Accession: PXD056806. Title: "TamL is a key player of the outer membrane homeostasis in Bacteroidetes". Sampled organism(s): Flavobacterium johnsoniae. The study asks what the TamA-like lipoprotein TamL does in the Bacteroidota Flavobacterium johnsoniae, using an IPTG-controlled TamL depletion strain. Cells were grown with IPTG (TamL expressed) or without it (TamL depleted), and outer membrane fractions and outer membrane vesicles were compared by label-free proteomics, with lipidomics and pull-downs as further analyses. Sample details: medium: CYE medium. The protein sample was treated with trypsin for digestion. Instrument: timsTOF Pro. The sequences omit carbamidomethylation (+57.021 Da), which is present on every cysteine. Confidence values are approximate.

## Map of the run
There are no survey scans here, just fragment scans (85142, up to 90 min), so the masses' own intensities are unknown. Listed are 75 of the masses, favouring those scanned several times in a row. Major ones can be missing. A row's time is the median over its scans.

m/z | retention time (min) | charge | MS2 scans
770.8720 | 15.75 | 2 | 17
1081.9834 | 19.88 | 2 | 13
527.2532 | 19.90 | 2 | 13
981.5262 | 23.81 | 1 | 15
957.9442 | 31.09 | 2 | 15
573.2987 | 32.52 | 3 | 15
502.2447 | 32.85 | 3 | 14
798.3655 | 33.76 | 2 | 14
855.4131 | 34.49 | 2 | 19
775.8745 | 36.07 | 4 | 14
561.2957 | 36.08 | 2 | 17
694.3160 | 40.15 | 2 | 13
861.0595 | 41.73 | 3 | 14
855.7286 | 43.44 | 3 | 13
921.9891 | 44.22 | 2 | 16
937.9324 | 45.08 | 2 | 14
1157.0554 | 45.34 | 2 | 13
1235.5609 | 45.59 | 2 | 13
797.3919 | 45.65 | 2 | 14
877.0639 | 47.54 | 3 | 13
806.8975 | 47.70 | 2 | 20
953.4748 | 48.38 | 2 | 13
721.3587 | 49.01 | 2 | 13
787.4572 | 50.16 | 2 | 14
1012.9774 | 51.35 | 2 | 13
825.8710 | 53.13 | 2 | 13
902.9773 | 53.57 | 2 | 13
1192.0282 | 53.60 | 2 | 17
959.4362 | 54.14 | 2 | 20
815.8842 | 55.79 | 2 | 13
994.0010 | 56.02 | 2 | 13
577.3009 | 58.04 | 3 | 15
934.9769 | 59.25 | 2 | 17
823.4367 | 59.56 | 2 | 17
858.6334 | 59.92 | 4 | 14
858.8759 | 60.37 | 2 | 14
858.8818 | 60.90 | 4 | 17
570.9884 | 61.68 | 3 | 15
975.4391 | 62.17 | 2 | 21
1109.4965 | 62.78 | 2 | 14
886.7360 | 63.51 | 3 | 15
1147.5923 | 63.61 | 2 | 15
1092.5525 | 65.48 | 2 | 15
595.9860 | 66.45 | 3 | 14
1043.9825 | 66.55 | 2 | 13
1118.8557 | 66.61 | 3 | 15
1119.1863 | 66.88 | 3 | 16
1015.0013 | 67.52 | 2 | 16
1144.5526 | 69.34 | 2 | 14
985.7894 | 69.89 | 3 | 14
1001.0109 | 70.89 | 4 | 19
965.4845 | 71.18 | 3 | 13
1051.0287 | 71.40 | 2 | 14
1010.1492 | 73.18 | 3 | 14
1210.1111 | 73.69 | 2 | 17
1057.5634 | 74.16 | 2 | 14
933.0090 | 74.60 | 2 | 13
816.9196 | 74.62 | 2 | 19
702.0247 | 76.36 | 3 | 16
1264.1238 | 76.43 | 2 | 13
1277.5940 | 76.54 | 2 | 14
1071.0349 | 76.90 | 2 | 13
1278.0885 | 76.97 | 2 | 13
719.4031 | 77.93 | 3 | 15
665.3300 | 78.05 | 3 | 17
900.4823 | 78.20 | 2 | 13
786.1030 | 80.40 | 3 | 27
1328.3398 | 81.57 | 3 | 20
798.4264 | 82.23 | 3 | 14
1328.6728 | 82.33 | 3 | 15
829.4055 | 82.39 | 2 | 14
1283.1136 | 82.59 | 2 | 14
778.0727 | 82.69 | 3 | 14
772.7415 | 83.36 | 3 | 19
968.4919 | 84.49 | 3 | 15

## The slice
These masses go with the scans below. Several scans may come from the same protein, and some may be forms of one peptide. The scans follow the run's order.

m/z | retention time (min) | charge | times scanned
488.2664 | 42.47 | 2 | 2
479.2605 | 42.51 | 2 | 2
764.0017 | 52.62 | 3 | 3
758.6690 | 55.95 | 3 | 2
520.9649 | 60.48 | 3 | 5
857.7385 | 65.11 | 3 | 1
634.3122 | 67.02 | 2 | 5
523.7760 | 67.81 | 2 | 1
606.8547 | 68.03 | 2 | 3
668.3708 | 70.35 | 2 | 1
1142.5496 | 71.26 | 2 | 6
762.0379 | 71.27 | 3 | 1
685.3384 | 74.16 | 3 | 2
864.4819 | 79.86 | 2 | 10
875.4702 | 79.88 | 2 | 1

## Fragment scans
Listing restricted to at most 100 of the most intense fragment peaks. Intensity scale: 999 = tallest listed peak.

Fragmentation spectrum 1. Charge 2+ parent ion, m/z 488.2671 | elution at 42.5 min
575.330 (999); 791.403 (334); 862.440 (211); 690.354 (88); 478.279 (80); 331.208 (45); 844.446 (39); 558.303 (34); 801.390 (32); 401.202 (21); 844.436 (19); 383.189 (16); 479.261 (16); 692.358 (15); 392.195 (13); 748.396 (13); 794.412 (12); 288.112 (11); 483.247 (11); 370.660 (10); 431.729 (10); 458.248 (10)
Interpreted peaks: 575.330 y5 | 791.403 y7 | 862.440 y8 | 690.354 y6 | 478.279 y4 | 331.208 y3 | 558.303 y5-NH3 | 401.202 b4 | 844.436 y8-H2O | 383.189 b4-H2O | 479.261 parent-H2O++ | 431.729 y8++
Proposed peptide: IATDPFVGR (confident, 99%)

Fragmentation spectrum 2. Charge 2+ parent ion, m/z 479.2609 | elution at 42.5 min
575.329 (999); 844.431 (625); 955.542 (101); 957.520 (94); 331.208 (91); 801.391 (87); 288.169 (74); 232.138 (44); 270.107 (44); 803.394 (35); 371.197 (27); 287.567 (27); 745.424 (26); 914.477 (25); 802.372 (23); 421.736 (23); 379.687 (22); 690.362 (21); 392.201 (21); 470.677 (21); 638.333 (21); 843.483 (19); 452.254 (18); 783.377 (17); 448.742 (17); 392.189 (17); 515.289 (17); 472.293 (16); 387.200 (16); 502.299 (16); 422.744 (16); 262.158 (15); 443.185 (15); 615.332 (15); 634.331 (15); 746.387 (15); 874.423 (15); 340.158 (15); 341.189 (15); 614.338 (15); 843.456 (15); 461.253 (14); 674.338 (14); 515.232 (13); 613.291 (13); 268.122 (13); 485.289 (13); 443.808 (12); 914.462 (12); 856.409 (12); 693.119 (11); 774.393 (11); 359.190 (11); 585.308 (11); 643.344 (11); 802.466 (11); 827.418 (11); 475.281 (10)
Compared with scan 1, the neutral mass is about 18.01 Da lighter. Shared peaks include scan 1's y3, y5 and y6. Moved by the same mass: that scan's y8 to 844.431.
Interpreted peaks: 575.329 y5 | 844.431 y8 | 957.520 parent | 331.208 y3 | 288.169 y5++ | 232.138 y2 | 270.107 int. AT(-h2o)D | 690.362 y6 | 387.200 y7++ | 461.253 y4-NH3
Proposed peptide: IAT(-h2o)DPFVGR (fairly confident, 85%)

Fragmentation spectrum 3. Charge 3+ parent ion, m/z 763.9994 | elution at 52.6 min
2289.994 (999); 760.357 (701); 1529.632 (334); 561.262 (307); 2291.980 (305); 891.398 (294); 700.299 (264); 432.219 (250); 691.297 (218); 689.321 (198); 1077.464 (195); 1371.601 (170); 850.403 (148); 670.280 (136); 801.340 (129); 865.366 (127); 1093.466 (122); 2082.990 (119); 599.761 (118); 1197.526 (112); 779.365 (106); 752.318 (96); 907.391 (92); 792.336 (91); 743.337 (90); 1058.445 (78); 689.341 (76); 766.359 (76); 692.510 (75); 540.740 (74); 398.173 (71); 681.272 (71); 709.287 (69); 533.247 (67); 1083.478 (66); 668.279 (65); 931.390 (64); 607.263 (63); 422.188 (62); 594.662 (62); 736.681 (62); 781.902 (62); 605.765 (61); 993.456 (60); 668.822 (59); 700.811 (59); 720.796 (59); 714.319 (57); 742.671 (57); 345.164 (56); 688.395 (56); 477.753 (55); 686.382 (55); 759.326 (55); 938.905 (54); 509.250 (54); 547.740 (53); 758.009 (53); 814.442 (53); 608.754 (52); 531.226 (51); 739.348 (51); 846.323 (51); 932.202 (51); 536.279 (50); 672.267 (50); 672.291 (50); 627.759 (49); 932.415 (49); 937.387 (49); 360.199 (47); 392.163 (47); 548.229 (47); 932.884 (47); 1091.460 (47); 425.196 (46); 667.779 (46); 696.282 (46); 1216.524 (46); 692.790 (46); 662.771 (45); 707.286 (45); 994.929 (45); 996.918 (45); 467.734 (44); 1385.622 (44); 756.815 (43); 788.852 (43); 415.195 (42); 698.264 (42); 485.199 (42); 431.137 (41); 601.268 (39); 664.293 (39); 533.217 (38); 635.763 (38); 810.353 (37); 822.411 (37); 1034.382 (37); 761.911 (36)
Interpreted peaks: 2289.994 parent | 760.357 y6 | 561.262 y4 | 891.398 y7 | 700.299 b13++ | 432.219 y3 | 691.297 b13-H2O++ | 689.321 y5 | 1077.464 y8 | 850.403 b9 | 670.280 y10++ | 801.340 b15++ | 865.366 b16++ | 779.365 b8 | 792.336 b15-H2O++ | 743.337 y6-NH3 | 1058.445 b19++ | 540.740 b11-H2O++ | 607.263 b12++ | 720.796 y11++ | 742.671 parent-CH4SO+++ | 345.164 y5++ | 536.279 b5 | 672.291 y5-NH3 | 937.387 y16-H2O++ | 756.815 b14-H2O++ | 415.195 y3-NH3 | 822.411 a9
Proposed peptide: IGEVHDGAATM(ox)DWMAQEQER (confident, 99%)

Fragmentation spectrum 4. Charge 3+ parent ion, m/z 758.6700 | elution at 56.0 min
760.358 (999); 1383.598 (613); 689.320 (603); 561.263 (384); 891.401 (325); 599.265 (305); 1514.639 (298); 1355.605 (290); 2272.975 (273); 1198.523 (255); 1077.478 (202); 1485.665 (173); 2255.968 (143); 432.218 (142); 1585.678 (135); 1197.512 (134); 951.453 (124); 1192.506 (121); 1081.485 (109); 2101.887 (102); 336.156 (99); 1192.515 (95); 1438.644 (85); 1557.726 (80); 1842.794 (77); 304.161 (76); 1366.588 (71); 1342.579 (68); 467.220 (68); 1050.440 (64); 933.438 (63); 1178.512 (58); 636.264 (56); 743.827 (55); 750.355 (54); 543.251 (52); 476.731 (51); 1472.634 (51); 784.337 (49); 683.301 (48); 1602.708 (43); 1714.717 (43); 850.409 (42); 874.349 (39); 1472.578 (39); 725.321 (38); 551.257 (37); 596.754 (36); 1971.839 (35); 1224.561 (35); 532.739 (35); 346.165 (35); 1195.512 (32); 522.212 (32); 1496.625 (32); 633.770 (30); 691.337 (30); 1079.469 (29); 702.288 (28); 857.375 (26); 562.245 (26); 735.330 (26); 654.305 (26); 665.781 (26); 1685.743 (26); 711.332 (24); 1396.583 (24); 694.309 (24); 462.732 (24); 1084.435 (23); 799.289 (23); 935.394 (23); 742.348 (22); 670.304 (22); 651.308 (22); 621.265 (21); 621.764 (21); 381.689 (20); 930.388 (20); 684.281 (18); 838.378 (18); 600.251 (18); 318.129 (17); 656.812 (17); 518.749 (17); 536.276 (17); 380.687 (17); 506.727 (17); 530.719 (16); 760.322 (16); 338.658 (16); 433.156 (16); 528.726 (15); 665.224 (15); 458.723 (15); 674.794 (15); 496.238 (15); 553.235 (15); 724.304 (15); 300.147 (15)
Relative to scan 3, this peptide measures about 15.99 Da lighter. The peaks in common include scan 3's b5, b9, y3, y4, y5, y6, y7 and y8. Moved by the same mass, divided by the ion's charge: scan 3's b12++ to 599.265, b16++ to 857.375, b19++ to 1050.440.
Interpreted peaks: 760.358 y6 | 1383.598 b13 | 689.320 y5 | 561.263 y4 | 891.401 y7 | 599.265 b12++ | 1514.639 b14 | 1355.605 a13 | 1077.478 y8 | 432.218 y3 | 1585.678 b15 | 1197.512 b12 | 951.453 b10 | 1192.506 y9 | 336.156 y5-H2O++ | 1842.794 b17 | 304.161 y2 | 467.220 b10-H2O++ | 1050.440 b19++ | 933.438 b10-H2O | 543.251 y4-H2O | 784.337 b15-H2O++ | 683.301 b13-H2O++ | 850.409 b9 | 596.754 y9++ | 532.739 b11-H2O++ | 1496.625 b14-H2O | 857.375 b16++ | 742.348 y6-H2O | 651.308 b6 | 318.129 int. WM | 536.276 b5 | 380.687 y6++ | 433.156 int. MDW
Proposed peptide: IGEVHDGAATMDWMAQEQER (confident, 99%)

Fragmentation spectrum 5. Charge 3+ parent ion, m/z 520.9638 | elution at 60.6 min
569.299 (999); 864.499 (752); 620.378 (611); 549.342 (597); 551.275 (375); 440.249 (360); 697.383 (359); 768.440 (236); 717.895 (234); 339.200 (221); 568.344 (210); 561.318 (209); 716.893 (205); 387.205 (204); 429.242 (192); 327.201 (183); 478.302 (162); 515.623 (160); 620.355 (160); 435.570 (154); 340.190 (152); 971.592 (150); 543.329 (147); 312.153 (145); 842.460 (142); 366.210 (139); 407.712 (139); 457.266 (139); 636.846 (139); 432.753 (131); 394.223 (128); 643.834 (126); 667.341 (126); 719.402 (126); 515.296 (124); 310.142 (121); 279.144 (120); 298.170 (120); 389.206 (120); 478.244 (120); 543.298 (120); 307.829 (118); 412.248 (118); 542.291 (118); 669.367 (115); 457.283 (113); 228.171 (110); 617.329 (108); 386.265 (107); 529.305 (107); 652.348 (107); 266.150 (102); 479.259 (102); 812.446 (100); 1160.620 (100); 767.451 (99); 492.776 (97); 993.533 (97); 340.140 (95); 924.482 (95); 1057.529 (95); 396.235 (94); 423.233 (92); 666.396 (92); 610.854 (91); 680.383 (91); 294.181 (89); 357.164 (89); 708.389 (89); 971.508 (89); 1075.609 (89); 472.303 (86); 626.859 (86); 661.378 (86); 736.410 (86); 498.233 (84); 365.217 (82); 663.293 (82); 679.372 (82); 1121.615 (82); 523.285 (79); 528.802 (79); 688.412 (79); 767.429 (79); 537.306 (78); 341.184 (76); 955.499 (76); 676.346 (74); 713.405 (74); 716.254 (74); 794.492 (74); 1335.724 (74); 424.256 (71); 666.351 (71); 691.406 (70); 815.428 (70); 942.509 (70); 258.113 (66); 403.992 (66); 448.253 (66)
Interpreted peaks: 864.499 y8 | 620.378 y6 | 549.342 y5 | 440.249 b4 | 697.383 b6 | 568.344 b5 | 561.318 y10++ | 716.893 y13++ | 387.205 int. PFAA | 327.201 int. AALA | 478.302 y4 | 340.190 b6-H2O++ | 312.153 int. PDV | 432.753 y8++ | 515.296 parent-NH3+++ | 389.206 b7-NH3++ | 542.291 b10++ | 767.451 y7 | 993.533 y9 | 924.482 b8-NH3 | 610.854 y11++ | 294.181 y2 | 708.389 y13-NH3++ | 365.217 y3 | 679.372 b6-H2O | 1121.615 y10 | 341.184 b3 | 1335.724 y12
Proposed peptide: KPDVKEPFAALAFK (confident, 99%)

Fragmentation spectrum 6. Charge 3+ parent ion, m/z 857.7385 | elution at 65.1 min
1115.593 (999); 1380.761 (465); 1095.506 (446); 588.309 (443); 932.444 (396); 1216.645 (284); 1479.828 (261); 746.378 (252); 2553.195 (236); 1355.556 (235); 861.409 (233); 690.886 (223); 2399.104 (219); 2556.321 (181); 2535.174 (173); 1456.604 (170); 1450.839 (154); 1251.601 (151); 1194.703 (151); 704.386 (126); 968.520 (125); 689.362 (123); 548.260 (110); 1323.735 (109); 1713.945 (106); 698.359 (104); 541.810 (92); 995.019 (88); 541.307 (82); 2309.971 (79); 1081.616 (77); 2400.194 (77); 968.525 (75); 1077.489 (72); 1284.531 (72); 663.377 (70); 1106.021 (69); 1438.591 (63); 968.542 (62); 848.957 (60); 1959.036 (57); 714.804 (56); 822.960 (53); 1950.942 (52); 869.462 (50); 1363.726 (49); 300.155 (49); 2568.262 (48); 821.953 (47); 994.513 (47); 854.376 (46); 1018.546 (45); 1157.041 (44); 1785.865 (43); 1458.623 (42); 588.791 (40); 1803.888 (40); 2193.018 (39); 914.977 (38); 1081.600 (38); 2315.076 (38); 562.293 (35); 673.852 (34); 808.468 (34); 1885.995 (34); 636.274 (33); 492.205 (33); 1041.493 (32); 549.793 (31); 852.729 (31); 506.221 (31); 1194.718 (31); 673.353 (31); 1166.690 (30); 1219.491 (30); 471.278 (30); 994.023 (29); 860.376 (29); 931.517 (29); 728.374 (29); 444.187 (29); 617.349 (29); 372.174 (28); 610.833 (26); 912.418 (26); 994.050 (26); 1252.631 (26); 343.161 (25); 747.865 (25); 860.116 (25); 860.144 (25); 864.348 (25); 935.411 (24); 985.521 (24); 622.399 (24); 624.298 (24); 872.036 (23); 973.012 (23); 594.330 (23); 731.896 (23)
Interpreted peaks: 1115.593 y10 | 1216.645 y11 | 1355.556 b12 | 2399.104 y21 | 1456.604 b13 | 704.386 y6 | 1106.021 y19++ | 1438.591 b13-H2O | 1950.942 y17 | 1018.546 y9 | 1785.865 y16-H2O | 1803.888 y16 | 2193.018 y19-H2O | 673.852 y12++ 13C | 492.205 b5 | 549.793 y10-NH3++ | 673.353 y12++ | 471.278 y4-NH3 | 931.517 y8 | 617.349 y5 | 343.161 b4-H2O
Proposed peptide: ATSTMEFSHYAETPSNISEEVIK (confident, 99%)

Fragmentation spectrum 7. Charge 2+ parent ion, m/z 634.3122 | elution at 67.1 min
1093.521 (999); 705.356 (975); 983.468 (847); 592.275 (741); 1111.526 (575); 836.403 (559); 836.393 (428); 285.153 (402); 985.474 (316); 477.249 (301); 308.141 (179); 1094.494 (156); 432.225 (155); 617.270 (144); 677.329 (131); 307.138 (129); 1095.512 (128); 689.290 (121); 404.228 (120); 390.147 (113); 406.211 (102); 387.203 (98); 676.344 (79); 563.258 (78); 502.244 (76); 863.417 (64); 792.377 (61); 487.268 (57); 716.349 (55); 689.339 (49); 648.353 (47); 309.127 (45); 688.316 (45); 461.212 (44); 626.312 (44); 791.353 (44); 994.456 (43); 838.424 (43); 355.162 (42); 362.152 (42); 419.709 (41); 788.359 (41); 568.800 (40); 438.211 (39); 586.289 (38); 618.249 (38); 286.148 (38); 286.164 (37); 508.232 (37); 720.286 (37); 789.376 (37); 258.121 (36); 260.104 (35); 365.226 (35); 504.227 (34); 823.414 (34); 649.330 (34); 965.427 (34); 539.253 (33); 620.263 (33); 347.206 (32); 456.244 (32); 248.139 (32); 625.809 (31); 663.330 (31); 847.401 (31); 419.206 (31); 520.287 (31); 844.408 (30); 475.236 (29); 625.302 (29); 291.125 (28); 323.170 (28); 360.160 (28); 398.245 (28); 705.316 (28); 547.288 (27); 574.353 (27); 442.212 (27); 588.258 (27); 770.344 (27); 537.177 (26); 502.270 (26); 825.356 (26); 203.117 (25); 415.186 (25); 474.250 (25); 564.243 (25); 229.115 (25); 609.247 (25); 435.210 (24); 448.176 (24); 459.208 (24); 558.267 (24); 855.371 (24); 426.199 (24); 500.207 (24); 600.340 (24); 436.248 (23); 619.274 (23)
Interpreted peaks: 1093.521 y9-H2O | 705.356 y6 | 983.468 y8 | 592.275 y5 | 1111.526 y9 | 836.403 y7 | 285.153 b3 | 477.249 y4 | 1094.494 y9-NH3 | 432.225 b4 | 307.138 y2 | 404.228 a4 | 406.211 y3 | 676.344 b6 | 563.258 b5 | 648.353 a6 | 626.312 parent-NH3++ 13C | 260.104 int. VC | 625.809 parent-NH3++ | 844.408 b8-H2O | 625.302 parent-H2O++ | 360.160 int. MLD
Proposed peptide: GVQFMLDAVCK (confident, 99%)

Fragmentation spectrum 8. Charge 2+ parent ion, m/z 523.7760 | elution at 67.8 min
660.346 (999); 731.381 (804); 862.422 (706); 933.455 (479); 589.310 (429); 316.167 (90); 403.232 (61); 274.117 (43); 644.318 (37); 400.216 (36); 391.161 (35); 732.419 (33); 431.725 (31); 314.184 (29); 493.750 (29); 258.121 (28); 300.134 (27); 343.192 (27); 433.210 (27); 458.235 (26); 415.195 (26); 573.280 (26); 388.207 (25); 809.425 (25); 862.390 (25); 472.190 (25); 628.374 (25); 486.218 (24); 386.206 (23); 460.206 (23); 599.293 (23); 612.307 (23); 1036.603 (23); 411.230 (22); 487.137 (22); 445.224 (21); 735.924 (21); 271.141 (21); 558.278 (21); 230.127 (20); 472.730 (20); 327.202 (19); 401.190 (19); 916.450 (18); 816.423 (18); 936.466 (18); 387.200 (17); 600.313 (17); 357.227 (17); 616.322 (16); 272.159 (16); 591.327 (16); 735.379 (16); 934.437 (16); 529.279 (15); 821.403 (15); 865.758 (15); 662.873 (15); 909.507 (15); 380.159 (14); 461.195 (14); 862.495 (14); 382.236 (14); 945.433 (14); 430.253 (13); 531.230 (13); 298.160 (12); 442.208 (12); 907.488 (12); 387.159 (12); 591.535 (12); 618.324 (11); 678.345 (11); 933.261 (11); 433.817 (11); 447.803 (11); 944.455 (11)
Interpreted peaks: 660.346 y5 | 731.381 y6 | 862.422 y7 | 933.455 y8 | 589.310 y4 | 316.167 b3 | 403.232 y3 | 644.318 b6 | 258.121 int. AW | 458.235 b5 | 415.195 int. WLD | 386.206 y3-NH3 | 230.127 int. AW-CO | 387.200 b4 | 616.322 a6 | 298.160 b3-H2O
Proposed peptide: LAMAAWLDR (confident, 99%)

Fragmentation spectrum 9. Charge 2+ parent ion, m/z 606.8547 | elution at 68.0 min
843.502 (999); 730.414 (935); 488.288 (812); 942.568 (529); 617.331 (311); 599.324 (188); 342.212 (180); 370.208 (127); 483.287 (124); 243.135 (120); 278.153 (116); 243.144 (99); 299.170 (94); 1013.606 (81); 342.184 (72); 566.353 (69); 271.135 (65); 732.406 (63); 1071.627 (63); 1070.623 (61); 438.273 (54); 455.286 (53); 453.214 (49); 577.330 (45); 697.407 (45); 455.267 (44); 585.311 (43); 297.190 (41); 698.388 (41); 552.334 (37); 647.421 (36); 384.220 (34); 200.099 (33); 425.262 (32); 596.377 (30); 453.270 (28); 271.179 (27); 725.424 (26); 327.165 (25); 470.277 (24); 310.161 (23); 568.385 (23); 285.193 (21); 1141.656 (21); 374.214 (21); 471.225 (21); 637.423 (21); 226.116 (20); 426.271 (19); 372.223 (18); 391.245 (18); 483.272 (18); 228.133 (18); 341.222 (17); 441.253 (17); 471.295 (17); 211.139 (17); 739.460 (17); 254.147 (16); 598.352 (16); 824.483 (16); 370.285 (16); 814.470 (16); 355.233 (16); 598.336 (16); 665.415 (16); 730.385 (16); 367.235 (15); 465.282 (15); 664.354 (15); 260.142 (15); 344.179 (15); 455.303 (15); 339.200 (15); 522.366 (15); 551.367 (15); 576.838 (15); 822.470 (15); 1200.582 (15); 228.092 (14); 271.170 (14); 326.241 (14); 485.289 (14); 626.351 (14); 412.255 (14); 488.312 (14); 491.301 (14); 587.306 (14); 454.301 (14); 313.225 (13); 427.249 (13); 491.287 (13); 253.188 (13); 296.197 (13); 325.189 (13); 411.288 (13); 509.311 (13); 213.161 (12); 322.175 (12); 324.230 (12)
Interpreted peaks: 843.502 y7 | 730.414 y6 | 488.288 y4 | 942.568 y8 | 617.331 y5 | 599.324 y5-H2O | 342.212 a5 | 370.208 b5 | 483.287 b6 | 243.135 int. LE | 278.153 y2 | 243.144 a4 | 299.170 int. AGAV | 1013.606 y9 | 342.184 int. PIM | 271.135 b4 | 1071.627 y10 13C | 1070.623 y10 | 455.286 int. VILE | 596.377 b7 | 453.270 int. ILEP | 725.424 b8 | 470.277 y4-H2O | 1141.656 y11 | 374.214 y3-NH3 | 471.225 int. EPIM | 228.133 int. GAV | 598.336 parent-NH3++ | 465.282 b6-H2O | 260.142 y2-H2O | 822.470 b9 | 326.241 int. VIL | 213.161 int. VI
Proposed peptide: AAGAVILEPIMK (confident, 99%)

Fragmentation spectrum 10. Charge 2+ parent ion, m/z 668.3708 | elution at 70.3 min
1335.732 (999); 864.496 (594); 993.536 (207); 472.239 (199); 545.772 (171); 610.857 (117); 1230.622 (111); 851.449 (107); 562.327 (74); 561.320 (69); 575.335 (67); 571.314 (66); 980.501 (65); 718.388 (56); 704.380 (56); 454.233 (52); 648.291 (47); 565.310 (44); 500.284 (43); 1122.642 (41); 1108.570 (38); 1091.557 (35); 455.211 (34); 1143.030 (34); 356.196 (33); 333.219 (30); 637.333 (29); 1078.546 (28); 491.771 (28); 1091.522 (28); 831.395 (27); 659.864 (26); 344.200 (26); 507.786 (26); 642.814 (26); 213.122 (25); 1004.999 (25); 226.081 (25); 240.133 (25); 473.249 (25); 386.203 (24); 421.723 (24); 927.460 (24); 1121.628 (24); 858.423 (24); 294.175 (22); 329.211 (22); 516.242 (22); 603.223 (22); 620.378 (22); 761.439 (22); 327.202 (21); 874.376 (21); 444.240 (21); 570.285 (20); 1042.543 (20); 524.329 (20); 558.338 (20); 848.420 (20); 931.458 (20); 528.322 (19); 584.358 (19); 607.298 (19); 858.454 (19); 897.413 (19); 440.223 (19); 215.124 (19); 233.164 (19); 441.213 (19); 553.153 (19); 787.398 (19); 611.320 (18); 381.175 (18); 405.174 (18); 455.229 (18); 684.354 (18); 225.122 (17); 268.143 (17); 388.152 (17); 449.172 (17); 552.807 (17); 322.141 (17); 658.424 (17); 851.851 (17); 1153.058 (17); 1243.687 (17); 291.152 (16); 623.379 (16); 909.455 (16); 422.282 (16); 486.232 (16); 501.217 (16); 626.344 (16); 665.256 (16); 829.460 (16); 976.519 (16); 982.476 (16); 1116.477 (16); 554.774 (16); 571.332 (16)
Against scan 5, this peptide measures about 225.14 Da lighter. Recurring here: scan 5's y2, y6, y8, y9, y10, y10++ and y11++. Moved by the same mass: that scan's b6 to 472.239 (b4 here).
Interpreted peaks: 1335.732 parent | 864.496 y8 | 993.536 y9 | 472.239 b4 | 610.857 y11++ | 561.320 y10++ | 454.233 b4-H2O | 500.284 int. PFAAL | 455.211 b4-NH3 | 659.864 parent-NH3++ | 1121.628 y10 | 858.423 b8 | 294.175 y2 | 620.378 y6 | 327.202 int. AALA | 444.240 a4 | 1042.543 b10 | 787.398 b7 | 552.807 y10-NH3++ | 976.519 y9-NH3
Proposed peptide: DVKEPFAALAFK (confident, 99%)

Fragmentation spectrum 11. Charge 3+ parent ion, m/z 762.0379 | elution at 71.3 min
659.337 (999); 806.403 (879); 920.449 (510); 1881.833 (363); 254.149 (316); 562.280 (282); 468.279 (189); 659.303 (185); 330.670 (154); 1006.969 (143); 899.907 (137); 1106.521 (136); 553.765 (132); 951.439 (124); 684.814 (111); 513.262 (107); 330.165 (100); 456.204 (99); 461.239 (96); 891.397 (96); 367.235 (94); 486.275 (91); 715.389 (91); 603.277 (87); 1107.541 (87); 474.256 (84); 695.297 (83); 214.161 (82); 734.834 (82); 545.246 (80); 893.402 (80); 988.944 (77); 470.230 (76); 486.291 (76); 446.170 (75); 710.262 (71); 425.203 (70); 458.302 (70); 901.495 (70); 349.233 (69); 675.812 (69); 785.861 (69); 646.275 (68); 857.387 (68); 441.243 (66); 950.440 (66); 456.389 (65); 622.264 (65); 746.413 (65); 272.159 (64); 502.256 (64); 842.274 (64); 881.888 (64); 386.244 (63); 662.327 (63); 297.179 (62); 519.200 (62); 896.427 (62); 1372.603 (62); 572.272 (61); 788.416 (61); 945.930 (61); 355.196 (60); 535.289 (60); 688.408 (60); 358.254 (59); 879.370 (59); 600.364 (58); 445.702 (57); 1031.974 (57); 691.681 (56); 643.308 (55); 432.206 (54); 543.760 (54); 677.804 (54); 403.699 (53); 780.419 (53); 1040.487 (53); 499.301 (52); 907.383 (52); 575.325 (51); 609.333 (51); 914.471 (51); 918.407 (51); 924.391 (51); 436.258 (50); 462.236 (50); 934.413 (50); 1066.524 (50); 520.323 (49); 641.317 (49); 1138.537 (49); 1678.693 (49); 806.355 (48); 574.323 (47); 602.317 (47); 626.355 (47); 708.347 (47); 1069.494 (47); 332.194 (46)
Interpreted peaks: 659.337 y6 | 806.403 y7 | 920.449 y8 | 1881.833 y17-H2O | 254.149 b3-H2O | 562.280 y5 | 468.279 b5-H2O | 1006.969 y18++ | 899.907 y16++ | 1106.521 y9 | 553.765 y9++ | 330.165 y6++ | 461.239 y4 | 891.397 y16-NH3++ | 367.235 b4-H2O | 715.389 b8 | 734.834 y12++ | 545.246 y5-NH3 | 486.291 b5 | 950.440 y17++ | 272.159 b3 | 403.699 y7++ | 641.317 y6-H2O | 626.355 b7-H2O | 332.194 y3
Proposed peptide: GITITSAATTCTWNFPTEQGK (confident, 99%)

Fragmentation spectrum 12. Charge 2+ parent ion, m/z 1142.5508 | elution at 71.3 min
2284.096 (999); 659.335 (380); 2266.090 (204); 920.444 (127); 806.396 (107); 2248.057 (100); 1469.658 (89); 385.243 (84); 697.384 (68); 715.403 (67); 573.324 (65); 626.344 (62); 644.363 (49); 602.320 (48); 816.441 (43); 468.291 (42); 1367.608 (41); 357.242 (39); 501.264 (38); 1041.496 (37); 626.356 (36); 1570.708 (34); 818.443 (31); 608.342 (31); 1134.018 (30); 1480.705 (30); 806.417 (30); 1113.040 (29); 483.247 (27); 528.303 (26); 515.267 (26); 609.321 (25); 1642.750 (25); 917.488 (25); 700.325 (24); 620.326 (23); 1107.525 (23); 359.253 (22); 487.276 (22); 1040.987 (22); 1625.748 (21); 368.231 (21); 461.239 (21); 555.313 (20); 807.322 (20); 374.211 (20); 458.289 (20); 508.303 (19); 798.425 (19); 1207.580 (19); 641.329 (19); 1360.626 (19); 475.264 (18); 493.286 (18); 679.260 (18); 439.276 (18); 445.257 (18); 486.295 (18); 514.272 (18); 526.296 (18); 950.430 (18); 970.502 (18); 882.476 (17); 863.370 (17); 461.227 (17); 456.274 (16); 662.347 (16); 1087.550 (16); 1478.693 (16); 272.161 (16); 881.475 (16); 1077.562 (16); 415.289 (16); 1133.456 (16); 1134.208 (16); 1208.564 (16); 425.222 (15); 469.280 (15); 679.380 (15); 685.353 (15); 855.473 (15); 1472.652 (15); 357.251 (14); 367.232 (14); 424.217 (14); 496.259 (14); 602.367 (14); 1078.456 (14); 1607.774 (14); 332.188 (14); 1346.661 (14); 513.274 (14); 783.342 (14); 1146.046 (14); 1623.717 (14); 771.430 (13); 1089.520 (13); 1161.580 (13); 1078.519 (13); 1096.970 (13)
Same neutral mass as scan 11, at another charge and at about the same time. Recurring here: scan 11's b5, b8, y3, y4, y6, y7, y8 and y17++.
Interpreted peaks: 2284.096 parent | 659.335 y6 | 920.444 y8 | 806.396 y7 | 385.243 b4 | 697.384 b8-H2O | 715.403 b8 | 573.324 b6 | 644.363 b7 | 816.441 b9 | 1367.608 y11 | 626.356 b7-H2O | 1134.018 parent-NH3++ | 917.488 b10 | 1625.748 b15 | 461.239 y4 | 555.313 b6-H2O | 798.425 b9-H2O | 1207.580 y10 | 641.329 y6-H2O | 486.295 b5 | 950.430 y17++ | 1478.693 b14 | 272.161 b3 | 357.251 a4 | 367.232 b4-H2O | 1607.774 b15-H2O | 332.188 y3 | 1346.661 b13-H2O | 1623.717 y14-NH3 | 1089.520 y9-NH3
Proposed peptide: GITITSAATTCTWNFPTEQGK (confident, 99%)

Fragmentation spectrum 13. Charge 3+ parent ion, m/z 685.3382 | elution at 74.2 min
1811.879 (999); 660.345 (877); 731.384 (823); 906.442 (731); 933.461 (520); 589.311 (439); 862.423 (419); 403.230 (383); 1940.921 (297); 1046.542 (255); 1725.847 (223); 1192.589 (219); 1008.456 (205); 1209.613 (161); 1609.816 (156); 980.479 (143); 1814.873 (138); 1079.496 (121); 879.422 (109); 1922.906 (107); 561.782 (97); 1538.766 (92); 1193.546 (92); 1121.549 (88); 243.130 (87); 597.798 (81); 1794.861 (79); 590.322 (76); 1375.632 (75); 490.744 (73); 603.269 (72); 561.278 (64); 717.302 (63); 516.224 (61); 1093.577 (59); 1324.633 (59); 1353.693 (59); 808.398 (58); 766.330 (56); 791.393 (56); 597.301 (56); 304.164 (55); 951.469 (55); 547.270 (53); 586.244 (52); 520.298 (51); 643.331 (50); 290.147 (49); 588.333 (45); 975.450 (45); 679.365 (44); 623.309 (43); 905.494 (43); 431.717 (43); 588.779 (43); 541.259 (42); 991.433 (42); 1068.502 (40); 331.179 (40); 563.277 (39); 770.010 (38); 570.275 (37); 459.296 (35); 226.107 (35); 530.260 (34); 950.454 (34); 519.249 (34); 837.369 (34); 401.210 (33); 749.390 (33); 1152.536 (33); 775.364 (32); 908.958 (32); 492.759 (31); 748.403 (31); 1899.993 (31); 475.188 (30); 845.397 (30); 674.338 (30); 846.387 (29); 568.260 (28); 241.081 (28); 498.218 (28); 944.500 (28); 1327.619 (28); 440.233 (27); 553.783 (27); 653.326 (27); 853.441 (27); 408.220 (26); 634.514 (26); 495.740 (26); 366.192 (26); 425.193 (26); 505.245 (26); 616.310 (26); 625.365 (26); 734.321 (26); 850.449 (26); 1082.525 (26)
Against scan 8, this peptide measures about 1007.46 Da heavier. The peaks in common include scan 8's y3, y4, y5, y6, y7 and y8.
Interpreted peaks: 1811.879 y16 | 660.345 y5 | 731.384 y6 | 906.442 y16++ | 933.461 y8 | 589.311 y4 | 862.423 y7 | 403.230 y3 | 1940.921 y17 | 1046.542 y9 | 1192.589 b11 | 1008.456 b9 | 1209.613 y10 | 1609.816 y14 | 1922.906 y17-H2O | 1538.766 y13 | 1121.549 b10 | 243.130 b2 | 1794.861 y16-NH3 | 603.269 b6 | 561.278 b10++ | 717.302 b7 | 516.224 b5 | 643.331 y5-NH3 | 290.147 y2 | 431.717 y7++ | 991.433 b9-NH3 | 845.397 b8 | 498.218 b5-H2O | 366.192 y6++
Proposed peptide: LESDASNKYLAMAAWLDR (confident, 99%)

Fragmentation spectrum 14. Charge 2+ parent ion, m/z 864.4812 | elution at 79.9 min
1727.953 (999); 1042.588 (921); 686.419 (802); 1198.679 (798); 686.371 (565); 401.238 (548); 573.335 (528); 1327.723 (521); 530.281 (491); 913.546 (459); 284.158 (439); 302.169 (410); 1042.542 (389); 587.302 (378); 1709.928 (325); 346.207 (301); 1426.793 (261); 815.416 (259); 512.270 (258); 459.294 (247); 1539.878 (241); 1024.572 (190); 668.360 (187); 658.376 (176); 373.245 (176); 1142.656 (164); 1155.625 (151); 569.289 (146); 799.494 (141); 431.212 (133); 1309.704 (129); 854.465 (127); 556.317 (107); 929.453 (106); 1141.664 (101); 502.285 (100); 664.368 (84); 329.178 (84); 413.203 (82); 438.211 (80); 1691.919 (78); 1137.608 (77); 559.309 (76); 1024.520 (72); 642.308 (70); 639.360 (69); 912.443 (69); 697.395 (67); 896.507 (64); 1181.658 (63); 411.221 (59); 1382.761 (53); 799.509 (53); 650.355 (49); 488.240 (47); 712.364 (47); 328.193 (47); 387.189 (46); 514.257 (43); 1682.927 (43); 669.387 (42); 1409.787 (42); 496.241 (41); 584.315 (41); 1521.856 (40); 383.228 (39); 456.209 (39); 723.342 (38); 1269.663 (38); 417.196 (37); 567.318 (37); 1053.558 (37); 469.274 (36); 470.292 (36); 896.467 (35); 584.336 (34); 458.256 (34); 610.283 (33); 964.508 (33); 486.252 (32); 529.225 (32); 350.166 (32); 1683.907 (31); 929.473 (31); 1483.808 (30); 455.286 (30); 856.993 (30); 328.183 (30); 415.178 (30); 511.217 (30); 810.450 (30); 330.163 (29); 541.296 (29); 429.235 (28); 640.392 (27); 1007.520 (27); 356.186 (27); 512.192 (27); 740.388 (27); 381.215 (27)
Interpreted peaks: 1727.953 parent | 1042.588 y9 | 686.419 y6 | 1198.679 y11 | 686.371 b7 | 401.238 b4 | 573.335 y5 | 1327.723 y12 | 530.281 b5 | 913.546 y8 | 284.158 b3-H2O | 302.169 b3 | 1042.542 b10 | 587.302 b6 | 346.207 y3 | 1426.793 y13 | 815.416 b8 | 512.270 b5-H2O | 459.294 y4 | 1539.878 y14 | 1024.572 y9-H2O | 668.360 b7-H2O | 658.376 a7 | 373.245 a4 | 1155.625 b11 | 569.289 b6-H2O | 1309.704 y12-H2O | 556.317 y5-NH3 | 929.453 b9 | 1141.664 y10 | 502.285 a5 | 664.368 y12++ | 329.178 y3-NH3 | 1137.608 b11-H2O | 559.309 a6 | 1024.520 b10-H2O | 912.443 b9-NH3 | 896.507 y8-NH3 | 1181.658 y11-NH3 | 1382.761 b13 | 799.509 y7 | 669.387 y6-NH3 | 1521.856 y14-H2O | 383.228 b4-H2O | 1269.663 b12 | 469.274 int. LNLQ | 429.235 int. SLVE
Proposed peptide: TSLVEGVENILNLQAK (confident, 99%)

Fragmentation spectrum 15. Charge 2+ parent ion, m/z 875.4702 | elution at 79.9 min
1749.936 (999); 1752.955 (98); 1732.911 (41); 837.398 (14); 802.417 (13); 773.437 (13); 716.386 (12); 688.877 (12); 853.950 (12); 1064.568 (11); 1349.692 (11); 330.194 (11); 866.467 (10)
Interpreted peaks: 1749.936 parent | 837.398 b8 | 716.386 y13-NH3++ | 1064.568 y9 | 1349.692 y12 | 866.467 parent-H2O++
Proposed peptide: TSLVEGVENILNLQAK with a sodium ion in place of a proton (+21.982 Da) (unlocalised) (tentative, 40%)

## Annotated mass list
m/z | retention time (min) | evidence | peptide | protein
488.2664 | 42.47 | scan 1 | IATDPFVGR | fusA
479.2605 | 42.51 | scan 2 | IAT(-h2o)DPFVGR | fusA
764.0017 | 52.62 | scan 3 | IGEVHDGAATM(ox)DWMAQEQER | fusA
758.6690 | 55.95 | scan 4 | IGEVHDGAATMDWMAQEQER | fusA
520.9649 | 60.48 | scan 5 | KPDVKEPFAALAFK | fusA
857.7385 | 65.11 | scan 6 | ATSTMEFSHYAETPSNISEEVIK | fusA
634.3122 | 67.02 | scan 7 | GVQFMLDAVCK | fusA
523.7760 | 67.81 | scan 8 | LAMAAWLDR | Ferritin (A5FM49)
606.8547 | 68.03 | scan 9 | AAGAVILEPIMK | fusA
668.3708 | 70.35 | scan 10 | DVKEPFAALAFK | fusA
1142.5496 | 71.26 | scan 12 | GITITSAATTCTWNFPTEQGK | fusA
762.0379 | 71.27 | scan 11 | GITITSAATTCTWNFPTEQGK | fusA
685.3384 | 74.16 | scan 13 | LESDASNKYLAMAAWLDR | Ferritin (A5FM49)
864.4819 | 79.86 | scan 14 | TSLVEGVENILNLQAK | Ferritin (A5FM49)
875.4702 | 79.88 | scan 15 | TSLVEGVENILNLQAK, carrying a sodium ion in place of a proton (+21.982 Da) at an undetermined site (only a guess) | Ferritin (A5FM49), if the peptide is right

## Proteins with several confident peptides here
- Scans 1, 2, 3, 4, 5, 6, 7, 9, 10, 11 and 12: 8 peptides of Elongation factor G (fusA, A0A1M5L9A9). These scans cover residues 38-78, 279-289, 321-343, 619-630 and 690-712 of its 718 residues.
- Scans 8, 13 and 14: 3 peptides of Ferritin (Fjoh_0690, A5FM49). These scans cover residues 9-42 of its 172 residues. Scan 15 may belong here too.